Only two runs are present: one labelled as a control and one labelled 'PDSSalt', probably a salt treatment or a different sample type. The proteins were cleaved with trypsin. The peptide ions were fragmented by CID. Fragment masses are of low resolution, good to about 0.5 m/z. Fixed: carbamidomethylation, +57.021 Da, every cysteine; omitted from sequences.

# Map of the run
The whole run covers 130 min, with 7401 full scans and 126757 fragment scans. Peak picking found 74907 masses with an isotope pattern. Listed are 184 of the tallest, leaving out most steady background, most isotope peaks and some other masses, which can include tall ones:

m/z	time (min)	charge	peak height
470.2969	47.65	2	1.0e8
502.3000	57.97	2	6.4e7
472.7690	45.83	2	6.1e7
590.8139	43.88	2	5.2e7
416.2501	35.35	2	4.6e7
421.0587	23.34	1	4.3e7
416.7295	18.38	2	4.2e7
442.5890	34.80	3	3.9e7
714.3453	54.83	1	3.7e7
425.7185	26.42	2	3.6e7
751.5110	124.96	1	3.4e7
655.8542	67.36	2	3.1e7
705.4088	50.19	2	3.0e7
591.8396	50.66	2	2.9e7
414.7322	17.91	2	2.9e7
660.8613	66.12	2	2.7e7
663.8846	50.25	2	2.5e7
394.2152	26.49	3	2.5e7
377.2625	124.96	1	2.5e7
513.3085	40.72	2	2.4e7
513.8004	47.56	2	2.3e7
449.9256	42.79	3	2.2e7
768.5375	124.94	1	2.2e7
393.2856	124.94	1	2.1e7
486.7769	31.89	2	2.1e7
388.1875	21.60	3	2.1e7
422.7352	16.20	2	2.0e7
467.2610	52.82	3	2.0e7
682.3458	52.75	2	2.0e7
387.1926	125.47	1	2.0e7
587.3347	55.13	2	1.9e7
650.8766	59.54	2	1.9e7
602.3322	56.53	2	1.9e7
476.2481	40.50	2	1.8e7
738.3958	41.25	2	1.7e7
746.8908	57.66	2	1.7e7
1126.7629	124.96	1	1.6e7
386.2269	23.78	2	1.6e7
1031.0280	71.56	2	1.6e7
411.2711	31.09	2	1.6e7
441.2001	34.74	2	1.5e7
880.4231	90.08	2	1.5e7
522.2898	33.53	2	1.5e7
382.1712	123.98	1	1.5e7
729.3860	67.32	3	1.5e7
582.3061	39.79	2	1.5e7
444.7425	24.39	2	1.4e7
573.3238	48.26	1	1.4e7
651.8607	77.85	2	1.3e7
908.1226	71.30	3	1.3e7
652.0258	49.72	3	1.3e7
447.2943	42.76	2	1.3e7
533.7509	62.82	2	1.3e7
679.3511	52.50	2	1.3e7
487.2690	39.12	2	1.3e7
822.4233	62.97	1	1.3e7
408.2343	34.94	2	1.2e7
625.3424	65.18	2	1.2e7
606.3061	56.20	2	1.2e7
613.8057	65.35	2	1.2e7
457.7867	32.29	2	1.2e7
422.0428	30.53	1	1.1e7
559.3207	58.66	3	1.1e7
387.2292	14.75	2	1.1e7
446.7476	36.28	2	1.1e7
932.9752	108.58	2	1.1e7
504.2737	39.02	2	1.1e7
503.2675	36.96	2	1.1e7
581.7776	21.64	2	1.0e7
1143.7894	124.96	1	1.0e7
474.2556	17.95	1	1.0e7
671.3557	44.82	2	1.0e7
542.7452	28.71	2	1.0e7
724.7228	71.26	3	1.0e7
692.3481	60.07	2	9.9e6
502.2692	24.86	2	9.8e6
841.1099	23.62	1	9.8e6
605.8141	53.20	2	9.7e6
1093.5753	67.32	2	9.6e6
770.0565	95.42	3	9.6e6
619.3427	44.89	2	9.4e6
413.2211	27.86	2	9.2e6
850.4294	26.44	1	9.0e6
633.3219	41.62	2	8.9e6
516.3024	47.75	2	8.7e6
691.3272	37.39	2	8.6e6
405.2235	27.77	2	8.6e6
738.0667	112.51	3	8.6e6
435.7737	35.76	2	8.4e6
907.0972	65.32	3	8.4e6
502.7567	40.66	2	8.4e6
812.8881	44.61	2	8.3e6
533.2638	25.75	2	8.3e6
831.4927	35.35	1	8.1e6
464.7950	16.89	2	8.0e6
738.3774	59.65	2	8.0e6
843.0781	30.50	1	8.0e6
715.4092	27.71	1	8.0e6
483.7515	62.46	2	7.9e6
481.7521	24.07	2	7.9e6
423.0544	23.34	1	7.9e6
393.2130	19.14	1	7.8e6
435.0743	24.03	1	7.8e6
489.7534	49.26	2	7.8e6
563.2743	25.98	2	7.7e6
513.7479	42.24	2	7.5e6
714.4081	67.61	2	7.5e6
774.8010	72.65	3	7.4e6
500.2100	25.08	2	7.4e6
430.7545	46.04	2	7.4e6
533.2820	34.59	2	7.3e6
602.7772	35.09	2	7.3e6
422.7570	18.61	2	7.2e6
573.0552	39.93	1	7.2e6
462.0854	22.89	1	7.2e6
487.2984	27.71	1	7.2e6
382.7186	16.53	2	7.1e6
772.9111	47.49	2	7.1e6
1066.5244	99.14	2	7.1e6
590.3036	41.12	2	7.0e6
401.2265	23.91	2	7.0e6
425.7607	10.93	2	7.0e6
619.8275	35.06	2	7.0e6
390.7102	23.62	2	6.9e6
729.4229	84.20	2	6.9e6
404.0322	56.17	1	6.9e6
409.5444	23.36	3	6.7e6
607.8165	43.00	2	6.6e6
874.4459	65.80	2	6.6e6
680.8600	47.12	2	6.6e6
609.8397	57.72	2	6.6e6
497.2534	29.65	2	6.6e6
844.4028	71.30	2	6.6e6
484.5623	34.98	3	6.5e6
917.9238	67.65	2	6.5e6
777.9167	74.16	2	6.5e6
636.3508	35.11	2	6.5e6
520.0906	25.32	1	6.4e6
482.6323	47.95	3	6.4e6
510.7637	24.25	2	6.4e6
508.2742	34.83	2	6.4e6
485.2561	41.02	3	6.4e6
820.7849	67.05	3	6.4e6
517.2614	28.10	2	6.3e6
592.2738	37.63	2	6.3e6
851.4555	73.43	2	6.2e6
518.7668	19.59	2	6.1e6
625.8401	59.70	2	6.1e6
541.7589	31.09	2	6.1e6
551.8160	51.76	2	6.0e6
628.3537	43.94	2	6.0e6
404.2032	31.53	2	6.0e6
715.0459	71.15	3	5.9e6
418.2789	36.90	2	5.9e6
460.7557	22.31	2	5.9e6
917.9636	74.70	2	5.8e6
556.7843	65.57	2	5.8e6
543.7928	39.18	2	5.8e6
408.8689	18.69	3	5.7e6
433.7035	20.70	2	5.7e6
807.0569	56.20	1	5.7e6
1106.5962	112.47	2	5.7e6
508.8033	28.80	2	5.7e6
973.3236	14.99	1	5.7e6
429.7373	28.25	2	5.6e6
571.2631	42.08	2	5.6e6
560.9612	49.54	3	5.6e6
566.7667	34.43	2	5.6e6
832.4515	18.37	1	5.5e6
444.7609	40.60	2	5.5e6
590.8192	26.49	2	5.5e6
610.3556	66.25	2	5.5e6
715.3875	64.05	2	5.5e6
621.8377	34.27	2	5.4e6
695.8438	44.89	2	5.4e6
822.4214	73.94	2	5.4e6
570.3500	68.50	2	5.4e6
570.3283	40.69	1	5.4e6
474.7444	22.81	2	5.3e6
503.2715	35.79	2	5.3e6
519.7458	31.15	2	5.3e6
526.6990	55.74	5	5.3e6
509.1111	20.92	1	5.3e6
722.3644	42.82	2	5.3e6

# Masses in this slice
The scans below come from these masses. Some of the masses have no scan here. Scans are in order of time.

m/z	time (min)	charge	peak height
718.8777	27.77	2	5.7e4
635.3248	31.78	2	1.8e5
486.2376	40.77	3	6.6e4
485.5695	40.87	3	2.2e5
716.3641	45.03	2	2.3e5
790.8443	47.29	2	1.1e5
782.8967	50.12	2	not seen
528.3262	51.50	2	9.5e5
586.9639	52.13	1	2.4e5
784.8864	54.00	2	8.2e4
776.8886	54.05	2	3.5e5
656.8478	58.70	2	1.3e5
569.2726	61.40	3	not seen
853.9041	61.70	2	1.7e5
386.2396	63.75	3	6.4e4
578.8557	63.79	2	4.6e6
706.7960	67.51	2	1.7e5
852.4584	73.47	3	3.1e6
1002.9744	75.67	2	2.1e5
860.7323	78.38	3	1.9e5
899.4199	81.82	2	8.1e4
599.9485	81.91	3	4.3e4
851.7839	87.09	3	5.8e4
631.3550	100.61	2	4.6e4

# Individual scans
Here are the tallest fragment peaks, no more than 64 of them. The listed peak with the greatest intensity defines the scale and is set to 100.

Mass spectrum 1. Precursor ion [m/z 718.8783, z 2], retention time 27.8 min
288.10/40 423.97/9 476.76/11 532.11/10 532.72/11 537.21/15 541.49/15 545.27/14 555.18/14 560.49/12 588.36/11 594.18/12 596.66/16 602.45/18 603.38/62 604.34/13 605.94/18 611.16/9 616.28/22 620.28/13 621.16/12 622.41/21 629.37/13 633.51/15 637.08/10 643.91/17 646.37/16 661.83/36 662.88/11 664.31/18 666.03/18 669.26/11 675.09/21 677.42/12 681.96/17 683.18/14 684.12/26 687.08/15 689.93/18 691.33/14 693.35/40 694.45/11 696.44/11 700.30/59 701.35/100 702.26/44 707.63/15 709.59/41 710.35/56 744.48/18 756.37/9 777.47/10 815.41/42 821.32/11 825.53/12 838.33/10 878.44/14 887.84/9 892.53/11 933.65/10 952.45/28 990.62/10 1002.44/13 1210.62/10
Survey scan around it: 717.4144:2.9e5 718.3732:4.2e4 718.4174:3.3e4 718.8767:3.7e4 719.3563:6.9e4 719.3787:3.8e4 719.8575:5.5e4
Peak identities: 545.27 y4, 616.28 y5 +A, 744.48 y6 +Q, 815.41 y7 +A, 952.45 y8 +H, 476.76 y8++, 541.49 y9++ +E, 1210.62 y10 +E, 605.94 y10++, 622.41 b5, 693.35 b6 +A, 821.32 b7 +Q, 892.53 b8 +A, 709.59 precursor-H2O++, 694.45 b6 isotope
Putative IDs:
- IIEEHAQALQER (99%)

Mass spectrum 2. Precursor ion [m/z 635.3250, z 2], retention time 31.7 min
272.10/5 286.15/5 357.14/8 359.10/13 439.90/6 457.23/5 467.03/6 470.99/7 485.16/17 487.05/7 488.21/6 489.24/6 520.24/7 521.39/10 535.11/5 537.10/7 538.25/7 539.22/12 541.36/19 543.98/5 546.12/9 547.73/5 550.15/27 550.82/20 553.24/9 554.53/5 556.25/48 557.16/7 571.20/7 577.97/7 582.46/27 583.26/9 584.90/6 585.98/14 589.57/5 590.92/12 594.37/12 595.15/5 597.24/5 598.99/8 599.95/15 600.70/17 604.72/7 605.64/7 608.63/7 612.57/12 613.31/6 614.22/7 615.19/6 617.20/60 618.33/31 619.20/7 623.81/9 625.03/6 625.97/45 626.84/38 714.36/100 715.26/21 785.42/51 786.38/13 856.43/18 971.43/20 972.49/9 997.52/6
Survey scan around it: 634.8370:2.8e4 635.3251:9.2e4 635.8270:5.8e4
Peak identities: 359.10 y3 +ALR, 488.21 y4 +E, 617.20 y5 +E, 714.36 y6 +P, 785.42 y7 +A, 856.43 y8 +A, 971.43 y9 +D, 550.15 y10++ +Q, 585.98 y11++ +A, 485.16 b5, 556.25 b6 +A, 541.36 y10-H2O++, 539.22 b6-NH3, 457.23 a5, 625.97 precursor-H2O++, 557.16 b6 isotope, 618.33 y5 isotope, 715.26 y6 isotope, 786.38 y7 isotope, 972.49 y9 isotope
Putative IDs:
- VAQDAAPEEALR (99%)

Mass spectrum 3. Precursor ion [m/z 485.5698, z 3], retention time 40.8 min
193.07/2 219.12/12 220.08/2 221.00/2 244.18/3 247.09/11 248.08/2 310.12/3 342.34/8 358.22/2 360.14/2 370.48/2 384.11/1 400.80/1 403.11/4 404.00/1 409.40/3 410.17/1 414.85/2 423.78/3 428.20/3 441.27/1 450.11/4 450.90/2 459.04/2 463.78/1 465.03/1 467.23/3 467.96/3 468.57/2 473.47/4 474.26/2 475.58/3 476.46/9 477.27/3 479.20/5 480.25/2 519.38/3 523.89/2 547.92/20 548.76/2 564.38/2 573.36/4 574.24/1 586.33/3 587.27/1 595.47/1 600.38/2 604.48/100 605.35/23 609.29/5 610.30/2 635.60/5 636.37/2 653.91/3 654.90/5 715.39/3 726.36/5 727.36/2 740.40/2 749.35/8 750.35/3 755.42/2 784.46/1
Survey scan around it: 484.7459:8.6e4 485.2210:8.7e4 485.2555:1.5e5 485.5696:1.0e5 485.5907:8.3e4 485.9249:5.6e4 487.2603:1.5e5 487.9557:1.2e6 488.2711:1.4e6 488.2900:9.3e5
Peak identities: 609.29 y5, 428.20 y7++ +DM, 600.38 b6, 715.39 b7 +D, 358.22 b7++, 423.78 b8++ +M, 573.36 b11++ +EAV, 654.90 b12++ +Y, 467.23 b5-H2O, 610.30 y5 isotope
Putative IDs:
- RGISADDMEAVYK (99%)

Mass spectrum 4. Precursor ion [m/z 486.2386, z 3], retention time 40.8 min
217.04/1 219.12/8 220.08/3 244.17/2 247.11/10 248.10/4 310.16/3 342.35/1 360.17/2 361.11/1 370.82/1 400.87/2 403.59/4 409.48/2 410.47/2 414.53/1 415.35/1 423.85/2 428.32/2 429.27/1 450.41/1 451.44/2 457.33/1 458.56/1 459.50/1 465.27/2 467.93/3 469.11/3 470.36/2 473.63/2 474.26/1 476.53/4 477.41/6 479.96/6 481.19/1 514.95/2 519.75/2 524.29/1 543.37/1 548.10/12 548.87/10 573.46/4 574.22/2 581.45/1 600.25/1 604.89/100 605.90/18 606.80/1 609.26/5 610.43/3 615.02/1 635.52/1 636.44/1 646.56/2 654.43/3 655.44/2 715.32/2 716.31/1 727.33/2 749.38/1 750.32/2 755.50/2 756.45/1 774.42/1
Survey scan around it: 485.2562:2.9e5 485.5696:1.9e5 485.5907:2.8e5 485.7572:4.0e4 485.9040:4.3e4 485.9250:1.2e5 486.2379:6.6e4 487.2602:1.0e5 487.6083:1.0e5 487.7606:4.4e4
Peak identities: 609.26 y5, 428.32 y7++ +DM, 423.85 b8++, 573.46 b11++ +EAV, 610.43 y5 isotope
Putative IDs:
- RGISADDMEAVYK picked at isotope +2 (80%)

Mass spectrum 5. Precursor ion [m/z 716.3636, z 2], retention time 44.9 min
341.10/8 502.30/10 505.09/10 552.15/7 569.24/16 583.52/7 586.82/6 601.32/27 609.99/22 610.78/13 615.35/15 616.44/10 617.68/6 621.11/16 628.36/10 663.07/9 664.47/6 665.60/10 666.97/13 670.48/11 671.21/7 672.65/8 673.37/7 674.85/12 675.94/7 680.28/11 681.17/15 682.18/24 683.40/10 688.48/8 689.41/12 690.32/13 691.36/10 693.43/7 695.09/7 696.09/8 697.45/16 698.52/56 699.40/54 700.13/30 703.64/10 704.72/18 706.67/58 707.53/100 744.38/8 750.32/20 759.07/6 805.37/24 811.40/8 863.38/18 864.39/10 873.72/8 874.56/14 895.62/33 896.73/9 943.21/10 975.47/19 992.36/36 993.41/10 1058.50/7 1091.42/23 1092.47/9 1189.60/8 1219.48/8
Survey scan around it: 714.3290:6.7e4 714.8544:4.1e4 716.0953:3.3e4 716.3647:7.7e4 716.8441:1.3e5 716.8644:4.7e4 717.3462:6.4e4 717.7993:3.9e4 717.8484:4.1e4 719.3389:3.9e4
Peak identities: 621.11 y5, 750.32 y6 +E, 863.38 y7 +L, 992.36 y8 +E, 1091.42 y9 +V, 1219.48 y10 +Q, 666.97 y11++ +L, 341.10 b3 +VLQ, 569.24 b5 +VE, 682.18 b6 +L, 811.40 b7 +E, 552.15 b5-NH3, 664.47 b6-H2O, 707.53 precursor-H2O++, 864.39 y7 isotope, 993.41 y8 isotope, 1092.47 y9 isotope
Putative IDs:
- VLQVELEDETEK (99%)

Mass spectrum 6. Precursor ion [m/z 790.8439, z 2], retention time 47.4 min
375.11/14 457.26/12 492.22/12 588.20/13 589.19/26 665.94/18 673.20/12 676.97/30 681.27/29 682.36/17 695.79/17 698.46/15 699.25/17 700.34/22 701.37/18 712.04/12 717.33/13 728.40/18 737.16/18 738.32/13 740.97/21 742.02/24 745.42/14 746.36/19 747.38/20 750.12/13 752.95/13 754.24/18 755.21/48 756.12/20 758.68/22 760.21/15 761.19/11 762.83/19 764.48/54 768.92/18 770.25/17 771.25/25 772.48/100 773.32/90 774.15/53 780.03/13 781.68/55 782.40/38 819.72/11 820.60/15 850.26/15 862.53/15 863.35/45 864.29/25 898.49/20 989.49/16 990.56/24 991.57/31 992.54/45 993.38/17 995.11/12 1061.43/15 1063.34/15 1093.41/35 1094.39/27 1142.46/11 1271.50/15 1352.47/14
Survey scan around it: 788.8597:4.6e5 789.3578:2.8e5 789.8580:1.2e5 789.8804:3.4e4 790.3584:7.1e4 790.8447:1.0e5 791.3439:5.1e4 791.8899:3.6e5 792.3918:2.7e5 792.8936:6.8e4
Peak identities: 457.26 y3 +FYK, 700.34 y5 +NE, 863.35 y6 +Y, 992.54 y7 +E, 1093.41 y8 +T, 588.20 b5, 717.33 b6 +E, 699.25 b6-H2O, 781.68 precursor-H2O++, 864.29 y6 isotope, 993.38 y7 isotope, 1094.39 y8 isotope
Putative IDs:
- EVEETEYNEFYK picked at isotope +1 (75%)
- EVEETEYN(deam)EFYK (5%)

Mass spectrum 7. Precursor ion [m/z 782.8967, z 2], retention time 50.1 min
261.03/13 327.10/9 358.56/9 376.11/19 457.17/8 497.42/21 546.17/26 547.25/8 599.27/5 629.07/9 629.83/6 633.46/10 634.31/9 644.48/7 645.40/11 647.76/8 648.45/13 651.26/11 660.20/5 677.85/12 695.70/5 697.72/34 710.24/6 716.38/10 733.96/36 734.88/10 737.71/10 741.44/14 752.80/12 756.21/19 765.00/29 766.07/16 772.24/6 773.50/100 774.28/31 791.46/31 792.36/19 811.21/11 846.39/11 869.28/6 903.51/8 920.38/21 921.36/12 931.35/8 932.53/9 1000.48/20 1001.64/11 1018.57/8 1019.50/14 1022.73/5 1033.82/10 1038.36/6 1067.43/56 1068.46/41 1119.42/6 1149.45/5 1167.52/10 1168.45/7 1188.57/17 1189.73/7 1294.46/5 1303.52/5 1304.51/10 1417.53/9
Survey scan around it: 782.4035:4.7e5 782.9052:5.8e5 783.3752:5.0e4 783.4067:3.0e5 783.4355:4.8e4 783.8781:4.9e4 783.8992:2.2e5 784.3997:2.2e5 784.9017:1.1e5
Peak identities: 547.25 y5, 634.31 y6 +S, 792.36 y8 +GT, 921.36 y9 +E, 1068.46 y10 +F, 1167.52 y11 +V, 648.45 y12++ +Q, 697.72 y13++ +V, 497.42 b5, 644.48 b6 +F, 931.35 b9 +EGT, 1018.57 b10 +S, 1188.57 b12 +GI, 1303.52 b13 +D, 1149.45 y11-H2O, 1000.48 b10-H2O, 1001.64 b10-H2O isotope, 1168.45 y11 isotope, 1189.73 b12 isotope
Putative IDs:
- AVVQVFEGTSGIDN(deam)K (65%)

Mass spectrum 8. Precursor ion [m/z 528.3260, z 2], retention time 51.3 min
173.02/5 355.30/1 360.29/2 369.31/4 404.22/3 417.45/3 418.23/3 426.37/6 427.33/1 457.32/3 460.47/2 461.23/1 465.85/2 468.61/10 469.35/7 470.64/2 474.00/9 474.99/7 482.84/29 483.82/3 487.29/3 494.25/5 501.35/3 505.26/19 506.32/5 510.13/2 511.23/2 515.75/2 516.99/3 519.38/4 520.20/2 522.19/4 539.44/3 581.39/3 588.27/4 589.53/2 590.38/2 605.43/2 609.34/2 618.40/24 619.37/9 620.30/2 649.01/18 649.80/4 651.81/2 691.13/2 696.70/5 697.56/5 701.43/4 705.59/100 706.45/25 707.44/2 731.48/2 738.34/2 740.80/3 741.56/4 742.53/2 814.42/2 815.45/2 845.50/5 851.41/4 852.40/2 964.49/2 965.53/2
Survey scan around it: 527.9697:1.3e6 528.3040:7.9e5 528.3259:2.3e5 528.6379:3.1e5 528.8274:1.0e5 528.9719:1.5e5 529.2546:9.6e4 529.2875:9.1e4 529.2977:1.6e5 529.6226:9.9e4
Peak identities: 360.29 y3 +NVK, 588.27 y5 +LD, 701.43 y6 +L, 814.42 y7 +L, 468.61 b5, 581.39 b6 +L
Putative IDs:
- AAVLLLDNVK (90%)

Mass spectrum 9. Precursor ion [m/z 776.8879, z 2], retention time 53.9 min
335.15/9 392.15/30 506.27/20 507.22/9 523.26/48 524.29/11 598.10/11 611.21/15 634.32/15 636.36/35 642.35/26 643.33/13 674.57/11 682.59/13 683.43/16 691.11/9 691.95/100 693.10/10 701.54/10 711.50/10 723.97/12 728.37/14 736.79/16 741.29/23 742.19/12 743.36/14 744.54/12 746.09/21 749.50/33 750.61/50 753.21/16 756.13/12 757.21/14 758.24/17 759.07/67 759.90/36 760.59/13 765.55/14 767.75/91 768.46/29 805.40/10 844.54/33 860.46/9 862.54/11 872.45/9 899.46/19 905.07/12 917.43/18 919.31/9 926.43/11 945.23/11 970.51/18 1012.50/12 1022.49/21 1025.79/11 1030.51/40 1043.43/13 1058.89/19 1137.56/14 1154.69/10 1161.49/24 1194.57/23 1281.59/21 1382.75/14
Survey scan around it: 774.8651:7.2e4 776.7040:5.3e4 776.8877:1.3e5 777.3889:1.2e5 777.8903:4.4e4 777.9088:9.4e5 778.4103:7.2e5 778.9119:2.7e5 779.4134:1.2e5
Peak identities: 335.15 y3 +STK, 392.15 y4 +G, 523.26 y5 +M, 636.36 y6 +I, 749.50 y7 +L, 862.54 y8 +L, 1022.49 y9 +C, 1137.56 y10 +D, 1194.57 y11 +G, 1281.59 y12 +S, 1382.75 y13 +T, 691.95 y13++, 917.43 b9, 1030.51 b10 +I, 1161.49 b11 +M, 899.46 b9-H2O, 1012.50 b10-H2O, 767.75 precursor-H2O++, 524.29 y5 isotope
Putative IDs:
- AVTSGDCLLIMGSTK (99%)

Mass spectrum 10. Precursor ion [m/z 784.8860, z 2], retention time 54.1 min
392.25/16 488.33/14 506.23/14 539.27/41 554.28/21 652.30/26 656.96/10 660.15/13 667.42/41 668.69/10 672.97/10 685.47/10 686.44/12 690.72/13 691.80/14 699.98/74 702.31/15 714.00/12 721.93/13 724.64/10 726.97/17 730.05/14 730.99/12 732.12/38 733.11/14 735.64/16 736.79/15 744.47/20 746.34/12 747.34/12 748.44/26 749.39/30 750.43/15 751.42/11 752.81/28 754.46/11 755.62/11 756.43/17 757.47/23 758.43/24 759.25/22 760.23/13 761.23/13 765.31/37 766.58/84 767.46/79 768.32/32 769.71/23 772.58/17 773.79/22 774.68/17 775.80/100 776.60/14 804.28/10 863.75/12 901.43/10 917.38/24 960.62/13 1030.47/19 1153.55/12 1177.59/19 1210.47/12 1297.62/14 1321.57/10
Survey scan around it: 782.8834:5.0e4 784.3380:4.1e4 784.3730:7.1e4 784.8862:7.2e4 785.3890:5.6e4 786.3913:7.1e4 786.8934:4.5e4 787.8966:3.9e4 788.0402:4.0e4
Compared with scan 9, this peptide measures about 16.00 Da heavier. The peaks in common include that scan's b9, b10 and y4. Shifted by that mass: scan 9's b11 to 1177.59, y5 to 539.27, y6 to 652.30, y7 to 765.31, y10 to 1153.55.
Peak identities: 392.25 y4, 539.27 y5 +M(ox), 652.30 y6 +I, 765.31 y7 +L, 1153.55 y10 +DCL, 1210.47 y11 +G, 1297.62 y12 +S, 699.98 y13++ +T, 749.39 y14++ +V, 804.28 b8, 917.38 b9 +L, 1030.47 b10 +I, 1177.59 b11 +M(ox), 1321.57 b13 +GS, 775.80 precursor-H2O++
Putative IDs:
- AVTSGDCLLIM(ox)GSTK (99%)

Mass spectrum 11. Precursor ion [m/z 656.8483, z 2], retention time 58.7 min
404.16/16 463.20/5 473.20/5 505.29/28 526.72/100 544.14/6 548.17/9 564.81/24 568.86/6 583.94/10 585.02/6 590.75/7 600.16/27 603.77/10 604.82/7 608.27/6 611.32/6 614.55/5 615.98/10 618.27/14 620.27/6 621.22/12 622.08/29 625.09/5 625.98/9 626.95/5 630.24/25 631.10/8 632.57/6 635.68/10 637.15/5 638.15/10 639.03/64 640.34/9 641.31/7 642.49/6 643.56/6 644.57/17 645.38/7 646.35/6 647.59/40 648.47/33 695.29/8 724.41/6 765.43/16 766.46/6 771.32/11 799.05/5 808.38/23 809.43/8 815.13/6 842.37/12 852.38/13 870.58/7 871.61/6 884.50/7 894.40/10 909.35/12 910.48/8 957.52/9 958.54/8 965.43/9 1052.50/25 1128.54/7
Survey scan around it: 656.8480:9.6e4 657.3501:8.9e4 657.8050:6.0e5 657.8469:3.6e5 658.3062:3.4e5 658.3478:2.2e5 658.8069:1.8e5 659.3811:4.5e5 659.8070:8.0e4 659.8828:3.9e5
Peak identities: 404.16 y3 +TQR, 505.29 y4 +T, 618.27 y5 +L, 765.43 y6 +F, 894.40 y7 +E, 965.43 y8 +A, 1128.54 y9 +Y, 564.81 y9++, 621.22 y10++ +L, 548.17 b5, 695.29 b6 +F, 808.38 b7 +L, 909.35 b8 +T, 647.59 precursor-H2O++, 766.46 y6 isotope, 809.43 b7 isotope, 910.48 b8 isotope
Putative IDs:
- ALYAEFLTTQR (99%)

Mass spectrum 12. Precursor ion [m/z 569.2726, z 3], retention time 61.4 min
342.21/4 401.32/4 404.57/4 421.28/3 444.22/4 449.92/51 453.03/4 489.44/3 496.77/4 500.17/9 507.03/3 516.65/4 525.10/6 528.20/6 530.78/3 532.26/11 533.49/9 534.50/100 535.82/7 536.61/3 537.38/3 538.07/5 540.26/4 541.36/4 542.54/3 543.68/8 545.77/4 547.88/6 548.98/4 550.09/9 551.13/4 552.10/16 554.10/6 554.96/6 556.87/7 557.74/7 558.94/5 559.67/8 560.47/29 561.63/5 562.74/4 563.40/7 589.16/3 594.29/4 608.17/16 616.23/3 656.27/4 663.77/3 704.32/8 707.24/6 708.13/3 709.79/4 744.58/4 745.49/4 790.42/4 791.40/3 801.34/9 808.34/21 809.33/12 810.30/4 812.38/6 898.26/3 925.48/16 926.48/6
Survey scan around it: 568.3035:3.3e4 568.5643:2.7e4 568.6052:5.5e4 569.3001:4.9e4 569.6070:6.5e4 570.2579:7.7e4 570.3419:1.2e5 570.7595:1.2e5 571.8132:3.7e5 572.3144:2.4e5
Peak identities: 704.32 y6, 801.34 y7 +P, 449.92 y8++ +P, 500.17 y9++ +T, 707.24 b6, 808.34 b7 +T, 550.09 b10++ +PPP, 608.17 y11-H2O++, 708.13 b6 isotope, 809.33 b7 isotope
Putative IDs:
- MPPFAYTPPPYDGPR (90%)

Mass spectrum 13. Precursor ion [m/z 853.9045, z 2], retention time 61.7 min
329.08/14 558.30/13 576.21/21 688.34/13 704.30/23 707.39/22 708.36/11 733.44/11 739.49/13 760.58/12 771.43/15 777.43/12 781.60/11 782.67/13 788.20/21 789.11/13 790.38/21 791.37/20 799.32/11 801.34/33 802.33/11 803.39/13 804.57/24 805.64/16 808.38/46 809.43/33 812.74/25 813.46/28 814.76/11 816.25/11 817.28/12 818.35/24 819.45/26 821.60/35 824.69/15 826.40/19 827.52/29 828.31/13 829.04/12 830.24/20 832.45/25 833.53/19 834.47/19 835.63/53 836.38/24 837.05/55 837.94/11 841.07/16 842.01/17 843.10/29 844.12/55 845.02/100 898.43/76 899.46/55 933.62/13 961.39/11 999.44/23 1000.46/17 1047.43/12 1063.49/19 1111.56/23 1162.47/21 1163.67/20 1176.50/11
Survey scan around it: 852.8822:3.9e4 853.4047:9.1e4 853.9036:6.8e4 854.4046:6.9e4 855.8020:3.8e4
Peak identities: 329.08 y3 +GPR, 704.30 y6 +PYD, 801.34 y7 +P, 898.43 y8 +P, 999.44 y9 +T, 1162.47 y10 +Y, 739.49 y13++ +PFA, 707.39 b6, 808.38 b7 +T, 790.38 b7-H2O, 844.12 precursor-H2O++, 708.36 b6 isotope, 802.33 y7 isotope, 899.46 y8 isotope, 1000.46 y9 isotope
Putative IDs:
- MPPFAYTPPPYDGPR picked at isotope +1 (99%)

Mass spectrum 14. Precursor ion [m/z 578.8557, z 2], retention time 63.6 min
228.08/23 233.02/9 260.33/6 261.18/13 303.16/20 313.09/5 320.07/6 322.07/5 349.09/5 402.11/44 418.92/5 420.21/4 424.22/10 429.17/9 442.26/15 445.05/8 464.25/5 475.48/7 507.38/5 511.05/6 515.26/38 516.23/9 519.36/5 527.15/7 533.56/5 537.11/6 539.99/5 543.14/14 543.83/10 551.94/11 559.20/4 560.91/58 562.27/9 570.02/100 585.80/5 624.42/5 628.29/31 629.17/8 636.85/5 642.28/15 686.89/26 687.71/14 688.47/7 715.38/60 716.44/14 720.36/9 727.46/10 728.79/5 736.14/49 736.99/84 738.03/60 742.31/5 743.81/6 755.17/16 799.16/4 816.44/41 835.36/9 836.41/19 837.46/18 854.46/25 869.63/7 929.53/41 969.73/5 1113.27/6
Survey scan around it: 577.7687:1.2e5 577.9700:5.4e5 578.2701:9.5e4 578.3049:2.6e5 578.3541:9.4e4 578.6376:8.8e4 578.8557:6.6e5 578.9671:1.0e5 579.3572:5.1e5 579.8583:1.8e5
Peak identities: 303.16 y2 +QR, 402.11 y3 +V, 515.26 y4 +L, 628.29 y5 +I, 715.38 y6 +S, 816.44 y7 +T, 929.53 y8 +L, 228.08 b2 +LN, 442.26 b4 +LT, 642.28 b6 +SI, 854.46 b8 +LV, 424.22 b4-H2O, 624.42 b6-H2O, 836.41 b8-H2O, 313.09 a3, 570.02 precursor-H2O++, 516.23 y4 isotope, 629.17 y5 isotope, 716.44 y6 isotope
Putative IDs:
- LNLTSILVQR (99%)

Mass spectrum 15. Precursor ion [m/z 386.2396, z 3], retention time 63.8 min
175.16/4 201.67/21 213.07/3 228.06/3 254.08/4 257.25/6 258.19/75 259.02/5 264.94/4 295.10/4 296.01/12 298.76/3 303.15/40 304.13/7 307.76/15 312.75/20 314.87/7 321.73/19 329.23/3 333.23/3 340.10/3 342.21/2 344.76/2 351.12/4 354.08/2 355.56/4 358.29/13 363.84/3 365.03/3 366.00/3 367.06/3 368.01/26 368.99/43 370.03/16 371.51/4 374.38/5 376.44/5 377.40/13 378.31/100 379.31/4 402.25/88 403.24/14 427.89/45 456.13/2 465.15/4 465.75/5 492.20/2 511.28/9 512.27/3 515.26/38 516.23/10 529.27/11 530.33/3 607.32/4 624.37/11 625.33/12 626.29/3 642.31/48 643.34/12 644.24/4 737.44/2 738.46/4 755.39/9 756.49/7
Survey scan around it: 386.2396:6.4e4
The same neutral mass as scan 14, in a different charge state and at about the same time. Recurring here: scan 14's b2, b6, y2, y3 and y4.
Peak identities: 175.16 y1 +R, 303.15 y2 +Q, 402.25 y3 +V, 201.67 y3++, 515.26 y4 +L, 258.19 y4++, 358.29 y6++ +SI, 228.06 b2 +LN, 529.27 b5 +LTS, 642.31 b6 +I, 321.73 b6++, 755.39 b7 +L, 378.31 b7++, 427.89 b8++ +V, 511.28 b5-H2O, 624.37 b6-H2O, 625.33 b6-NH3, 312.75 b6-H2O++, 737.44 b7-H2O, 403.24 y3 isotope, 516.23 y4 isotope, 530.33 b5 isotope, 626.29 b6-NH3 isotope, 643.34 b6 isotope
Putative IDs:
- LNLTSILVQR (99%)

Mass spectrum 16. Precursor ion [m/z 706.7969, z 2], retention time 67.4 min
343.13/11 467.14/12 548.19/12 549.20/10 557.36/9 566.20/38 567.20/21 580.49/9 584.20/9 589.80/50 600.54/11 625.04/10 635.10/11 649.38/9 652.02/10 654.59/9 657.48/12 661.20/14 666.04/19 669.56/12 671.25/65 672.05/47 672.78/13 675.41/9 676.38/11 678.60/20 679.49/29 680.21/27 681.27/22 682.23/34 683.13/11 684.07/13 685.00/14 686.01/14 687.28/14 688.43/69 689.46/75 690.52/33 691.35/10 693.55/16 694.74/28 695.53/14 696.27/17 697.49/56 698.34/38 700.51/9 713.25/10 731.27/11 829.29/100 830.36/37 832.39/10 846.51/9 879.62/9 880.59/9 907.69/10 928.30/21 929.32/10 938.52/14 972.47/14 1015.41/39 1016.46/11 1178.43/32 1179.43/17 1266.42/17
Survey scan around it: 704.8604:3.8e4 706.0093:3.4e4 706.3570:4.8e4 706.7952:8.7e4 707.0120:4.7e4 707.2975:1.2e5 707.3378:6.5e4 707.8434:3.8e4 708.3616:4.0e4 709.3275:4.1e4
Peak identities: 567.20 y4, 682.23 y5 +D, 829.29 y6 +F, 928.30 y7 +V, 1015.41 y8 +S, 1178.43 y9 +Y, 589.80 y9++, 584.20 b5, 731.27 b6 +F, 1266.42 b10, 467.14 b4-H2O, 566.20 b5-H2O, 713.25 b6-H2O, 697.49 precursor-H2O++, 683.13 y5 isotope, 830.36 y6 isotope, 929.32 y7 isotope, 1016.46 y8 isotope, 1179.43 y9 isotope
Putative IDs:
- SFYSVFDEMCK (99%)

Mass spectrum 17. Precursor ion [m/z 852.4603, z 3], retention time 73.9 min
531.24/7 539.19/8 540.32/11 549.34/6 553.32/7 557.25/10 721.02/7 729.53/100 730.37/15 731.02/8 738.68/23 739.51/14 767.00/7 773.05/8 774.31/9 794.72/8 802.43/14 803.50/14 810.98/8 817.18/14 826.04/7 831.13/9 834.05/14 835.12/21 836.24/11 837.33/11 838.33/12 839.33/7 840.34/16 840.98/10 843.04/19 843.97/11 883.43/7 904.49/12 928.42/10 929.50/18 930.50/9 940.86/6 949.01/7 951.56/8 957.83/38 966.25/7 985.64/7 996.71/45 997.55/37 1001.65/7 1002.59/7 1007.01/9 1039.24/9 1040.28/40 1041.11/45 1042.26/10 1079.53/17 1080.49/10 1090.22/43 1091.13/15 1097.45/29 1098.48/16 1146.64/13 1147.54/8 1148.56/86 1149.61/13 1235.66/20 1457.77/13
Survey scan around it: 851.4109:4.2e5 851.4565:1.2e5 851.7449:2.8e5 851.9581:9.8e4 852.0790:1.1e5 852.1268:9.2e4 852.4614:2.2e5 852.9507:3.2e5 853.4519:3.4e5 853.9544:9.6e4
Peak identities: 838.33 y7, 951.56 y8 +L, 1079.53 y9 +Q, 1457.77 y13, 729.53 y13++, 773.05 y14++ +S, 1001.65 y19++, 553.32 b5, 1097.45 b11, 549.34 b11++, 738.68 b15++, 802.43 b16++ +Q, 1039.24 b20++, 1148.56 b22++ +AF, 540.32 y9++ or b11-H2O++, 839.33 y7 isotope, 1098.48 b11 isotope
Putative IDs:
- IRPADPSVSSSPPLAQLCSLAFIK picked at isotope +1 (90%)

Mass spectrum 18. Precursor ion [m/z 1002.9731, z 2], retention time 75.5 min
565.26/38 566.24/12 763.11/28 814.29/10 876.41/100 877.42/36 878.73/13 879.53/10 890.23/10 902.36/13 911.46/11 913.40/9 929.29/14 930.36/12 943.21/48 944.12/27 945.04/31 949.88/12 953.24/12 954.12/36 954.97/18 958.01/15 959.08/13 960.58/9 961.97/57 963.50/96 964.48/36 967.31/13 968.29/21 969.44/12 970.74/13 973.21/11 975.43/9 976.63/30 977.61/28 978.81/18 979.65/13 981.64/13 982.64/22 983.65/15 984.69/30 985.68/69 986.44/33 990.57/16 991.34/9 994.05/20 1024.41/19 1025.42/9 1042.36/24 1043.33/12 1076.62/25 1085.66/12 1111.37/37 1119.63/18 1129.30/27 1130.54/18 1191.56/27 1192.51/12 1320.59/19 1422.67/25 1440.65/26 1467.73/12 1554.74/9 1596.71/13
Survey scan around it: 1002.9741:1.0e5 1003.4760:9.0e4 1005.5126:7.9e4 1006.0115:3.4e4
Peak identities: 565.26 y5, 876.41 y8 +PTI, 963.50 y9 +S, 1076.62 y10 +L, 1191.56 y11 +D, 1320.59 y12 +E, 1467.73 y13 +F, 1554.74 y14 +S, 814.29 b7, 929.29 b8 +D, 1042.36 b9 +L, 1129.30 b10 +S, 1440.65 b13 +PTI, 1596.71 b15 +GV, 1024.41 b9-H2O, 1111.37 b10-H2O, 1422.67 b13-H2O, 994.05 precursor-H2O++, 566.24 y5 isotope, 877.42 y8 isotope, 964.48 y9 isotope, 1025.42 b9-H2O isotope, 1043.33 b9 isotope, 1192.51 y11 isotope
Putative IDs:
- FTSDSFEDLSPTIGVDFK (99%)

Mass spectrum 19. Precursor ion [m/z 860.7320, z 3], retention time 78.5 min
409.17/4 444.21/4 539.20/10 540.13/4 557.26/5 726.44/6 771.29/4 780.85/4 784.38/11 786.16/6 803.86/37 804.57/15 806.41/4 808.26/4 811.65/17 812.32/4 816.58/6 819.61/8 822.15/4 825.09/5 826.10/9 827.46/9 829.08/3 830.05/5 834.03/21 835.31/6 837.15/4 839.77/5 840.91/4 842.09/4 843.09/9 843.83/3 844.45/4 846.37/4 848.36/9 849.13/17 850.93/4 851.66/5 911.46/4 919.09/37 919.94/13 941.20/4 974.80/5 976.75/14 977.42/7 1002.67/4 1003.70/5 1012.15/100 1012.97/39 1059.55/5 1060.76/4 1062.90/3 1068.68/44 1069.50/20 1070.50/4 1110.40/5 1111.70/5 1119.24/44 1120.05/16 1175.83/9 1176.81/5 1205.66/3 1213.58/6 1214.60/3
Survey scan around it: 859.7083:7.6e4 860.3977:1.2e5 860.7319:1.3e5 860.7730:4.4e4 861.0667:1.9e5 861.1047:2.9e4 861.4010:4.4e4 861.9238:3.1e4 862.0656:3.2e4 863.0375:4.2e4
Peak identities: 825.09 y15++, 919.09 y17++ +TS, 1012.15 y18++ +W, 1068.68 y19++ +L, 1119.24 y20++ +T, 1175.83 y21++ +L, 784.38 y21+++, 444.21 b4, 557.26 b5 +L, 844.45 b7 +WT, 539.20 b5-H2O, 827.46 b7-NH3, 540.13 b5-H2O isotope
Putative IDs:
- DNLTLWTSDISEDAAEEMKDAPK picked at isotope +1 (90%)

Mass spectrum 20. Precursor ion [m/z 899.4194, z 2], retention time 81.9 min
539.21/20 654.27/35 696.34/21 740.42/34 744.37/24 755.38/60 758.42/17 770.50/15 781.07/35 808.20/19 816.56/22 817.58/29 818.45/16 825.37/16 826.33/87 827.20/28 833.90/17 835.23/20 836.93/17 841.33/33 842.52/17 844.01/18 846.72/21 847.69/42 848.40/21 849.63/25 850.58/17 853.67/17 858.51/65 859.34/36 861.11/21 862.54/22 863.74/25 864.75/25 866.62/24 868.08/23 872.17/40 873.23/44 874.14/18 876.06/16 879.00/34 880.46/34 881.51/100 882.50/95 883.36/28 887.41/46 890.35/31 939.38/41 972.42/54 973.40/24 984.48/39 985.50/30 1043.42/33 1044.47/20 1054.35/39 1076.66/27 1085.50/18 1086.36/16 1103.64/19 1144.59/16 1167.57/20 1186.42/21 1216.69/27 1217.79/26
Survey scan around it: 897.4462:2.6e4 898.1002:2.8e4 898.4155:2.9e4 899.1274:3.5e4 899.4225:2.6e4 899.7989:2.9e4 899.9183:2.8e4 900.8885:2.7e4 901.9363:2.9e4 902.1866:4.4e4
Peak identities: 539.21 y4, 654.27 y5 +D, 755.38 y6 +T, 826.33 y7 +A, 939.38 y8 +I, 1054.35 y9 +D, 1167.57 y10 +L, 744.37 b7, 972.42 b9 +DI, 1043.42 b10 +A, 1144.59 b11 +T, 841.33 b8-H2O, 890.35 precursor-H2O++, 827.20 y7 isotope, 842.52 b8-H2O isotope, 973.40 b9 isotope, 1044.47 b10 isotope
Putative IDs:
- GMLEEALDIATDSNYR (90%)

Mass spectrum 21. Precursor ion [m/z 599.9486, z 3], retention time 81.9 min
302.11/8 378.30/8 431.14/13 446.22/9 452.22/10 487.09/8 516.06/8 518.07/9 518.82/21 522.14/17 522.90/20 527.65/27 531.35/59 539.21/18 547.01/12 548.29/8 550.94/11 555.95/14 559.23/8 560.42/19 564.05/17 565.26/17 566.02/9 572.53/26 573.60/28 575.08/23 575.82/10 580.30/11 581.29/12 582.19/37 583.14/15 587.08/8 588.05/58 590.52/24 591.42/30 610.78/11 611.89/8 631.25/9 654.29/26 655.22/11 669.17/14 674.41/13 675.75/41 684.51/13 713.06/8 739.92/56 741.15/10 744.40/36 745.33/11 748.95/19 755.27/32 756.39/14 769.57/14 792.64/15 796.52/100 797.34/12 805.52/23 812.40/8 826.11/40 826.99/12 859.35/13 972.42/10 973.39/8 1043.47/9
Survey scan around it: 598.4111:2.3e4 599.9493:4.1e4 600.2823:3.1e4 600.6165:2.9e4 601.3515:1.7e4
Same neutral mass as scan 20, in a different charge state and at about the same time. Shared peaks include that scan's b7, b9, b10, y4, y5, y6 and y7.
Peak identities: 452.22 y3 +NYR, 539.21 y4 +S, 654.29 y5 +D, 755.27 y6 +T, 378.30 y6++, 826.11 y7 +A, 527.65 y9++ +DI, 684.51 y12++ +EAL, 748.95 y13++ +E, 805.52 y14++ +L, 302.11 b3 +GML, 431.14 b4 +E, 631.25 b6 +EA, 744.40 b7 +L, 859.35 b8 +D, 972.42 b9 +I, 487.09 b9++, 1043.47 b10 +A, 812.40 b15++, 796.52 y14-H2O++, 522.14 b10++ or y4-NH3, 655.22 y5 isotope, 745.33 b7 isotope, 756.39 y6 isotope, 826.99 y7 isotope
Putative IDs:
- GMLEEALDIATDSNYR (99%)

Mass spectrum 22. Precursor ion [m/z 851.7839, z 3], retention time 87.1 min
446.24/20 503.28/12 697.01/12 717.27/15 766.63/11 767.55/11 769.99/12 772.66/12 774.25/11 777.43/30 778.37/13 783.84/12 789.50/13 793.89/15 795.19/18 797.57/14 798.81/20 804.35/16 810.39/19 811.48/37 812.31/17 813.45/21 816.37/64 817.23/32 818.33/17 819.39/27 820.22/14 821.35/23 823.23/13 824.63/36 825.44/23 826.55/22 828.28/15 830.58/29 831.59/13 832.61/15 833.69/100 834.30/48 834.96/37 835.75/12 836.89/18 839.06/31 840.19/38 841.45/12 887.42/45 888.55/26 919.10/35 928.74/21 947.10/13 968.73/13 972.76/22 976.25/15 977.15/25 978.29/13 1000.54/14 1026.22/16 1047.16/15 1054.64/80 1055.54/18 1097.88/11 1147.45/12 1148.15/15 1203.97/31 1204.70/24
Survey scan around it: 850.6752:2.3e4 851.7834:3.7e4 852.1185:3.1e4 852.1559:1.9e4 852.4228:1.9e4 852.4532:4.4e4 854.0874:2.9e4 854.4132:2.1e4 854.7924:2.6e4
Peak identities: 446.24 y4, 503.28 y5 +G, 717.27 y7 +DV, 830.58 y8 +L, 887.42 y9 +G, 1000.54 y10 +L, 774.25 b6, 777.43 b14++, 834.30 b15++ +L, 919.10 b17++ +GL, 1026.22 b19++ +DV, 1054.64 b20++ +G, 1203.97 b23++ +SVL, 813.45 y8-NH3, 831.59 y8 isotope, 888.55 y9 isotope
Putative IDs:
- HCEEFAPALVTGQLLGLDVGSVLK (99%)

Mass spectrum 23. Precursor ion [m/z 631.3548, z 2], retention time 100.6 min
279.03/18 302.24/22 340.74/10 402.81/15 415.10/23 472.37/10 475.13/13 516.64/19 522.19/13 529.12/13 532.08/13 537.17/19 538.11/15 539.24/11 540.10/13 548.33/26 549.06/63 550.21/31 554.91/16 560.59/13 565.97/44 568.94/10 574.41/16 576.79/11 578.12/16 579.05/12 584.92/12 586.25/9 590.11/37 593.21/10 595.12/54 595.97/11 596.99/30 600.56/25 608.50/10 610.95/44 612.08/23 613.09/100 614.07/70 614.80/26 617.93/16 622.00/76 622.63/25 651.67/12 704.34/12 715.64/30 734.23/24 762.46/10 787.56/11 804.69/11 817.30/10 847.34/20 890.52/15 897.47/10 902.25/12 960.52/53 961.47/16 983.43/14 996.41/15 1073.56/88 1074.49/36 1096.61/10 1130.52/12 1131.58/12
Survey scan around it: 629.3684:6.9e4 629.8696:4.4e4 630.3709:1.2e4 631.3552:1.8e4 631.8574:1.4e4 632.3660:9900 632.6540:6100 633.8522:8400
Peak identities: 302.24 y3 +LGL, 415.10 y4 +L, 787.56 y8, 902.25 y9 +D, 475.13 b4, 734.23 b7 +SGD, 847.34 b8 +L, 960.52 b9 +L, 1073.56 b10 +L, 1130.52 b11 +G, 622.00 precursor-H2O++, 961.47 b9 isotope, 1074.49 b10 isotope
Putative IDs:
- VFLDSGDLLLGL (99%)

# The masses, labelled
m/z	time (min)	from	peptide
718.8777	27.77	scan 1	IIEEHAQALQER
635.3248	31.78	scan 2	VAQDAAPEEALR
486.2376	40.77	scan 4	RGISADDMEAVYK picked at isotope +2 (uncertain)
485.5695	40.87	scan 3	RGISADDMEAVYK
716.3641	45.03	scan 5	VLQVELEDETEK
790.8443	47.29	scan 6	EVEETEYNEFYK picked at isotope +1 (uncertain)
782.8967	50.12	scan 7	AVVQVFEGTSGIDN(deam)K (uncertain)
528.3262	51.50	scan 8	AAVLLLDNVK
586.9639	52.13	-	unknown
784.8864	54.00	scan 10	AVTSGDCLLIM(ox)GSTK
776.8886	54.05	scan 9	AVTSGDCLLIMGSTK
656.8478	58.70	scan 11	ALYAEFLTTQR
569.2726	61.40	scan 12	MPPFAYTPPPYDGPR
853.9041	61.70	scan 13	MPPFAYTPPPYDGPR picked at isotope +1
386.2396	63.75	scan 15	LNLTSILVQR
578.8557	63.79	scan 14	LNLTSILVQR
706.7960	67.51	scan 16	SFYSVFDEMCK
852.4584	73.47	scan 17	IRPADPSVSSSPPLAQLCSLAFIK picked at isotope +1
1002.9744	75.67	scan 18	FTSDSFEDLSPTIGVDFK
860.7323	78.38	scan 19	DNLTLWTSDISEDAAEEMKDAPK picked at isotope +1
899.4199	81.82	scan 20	GMLEEALDIATDSNYR
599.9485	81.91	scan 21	GMLEEALDIATDSNYR
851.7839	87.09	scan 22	HCEEFAPALVTGQLLGLDVGSVLK
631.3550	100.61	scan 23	VFLDSGDLLLGL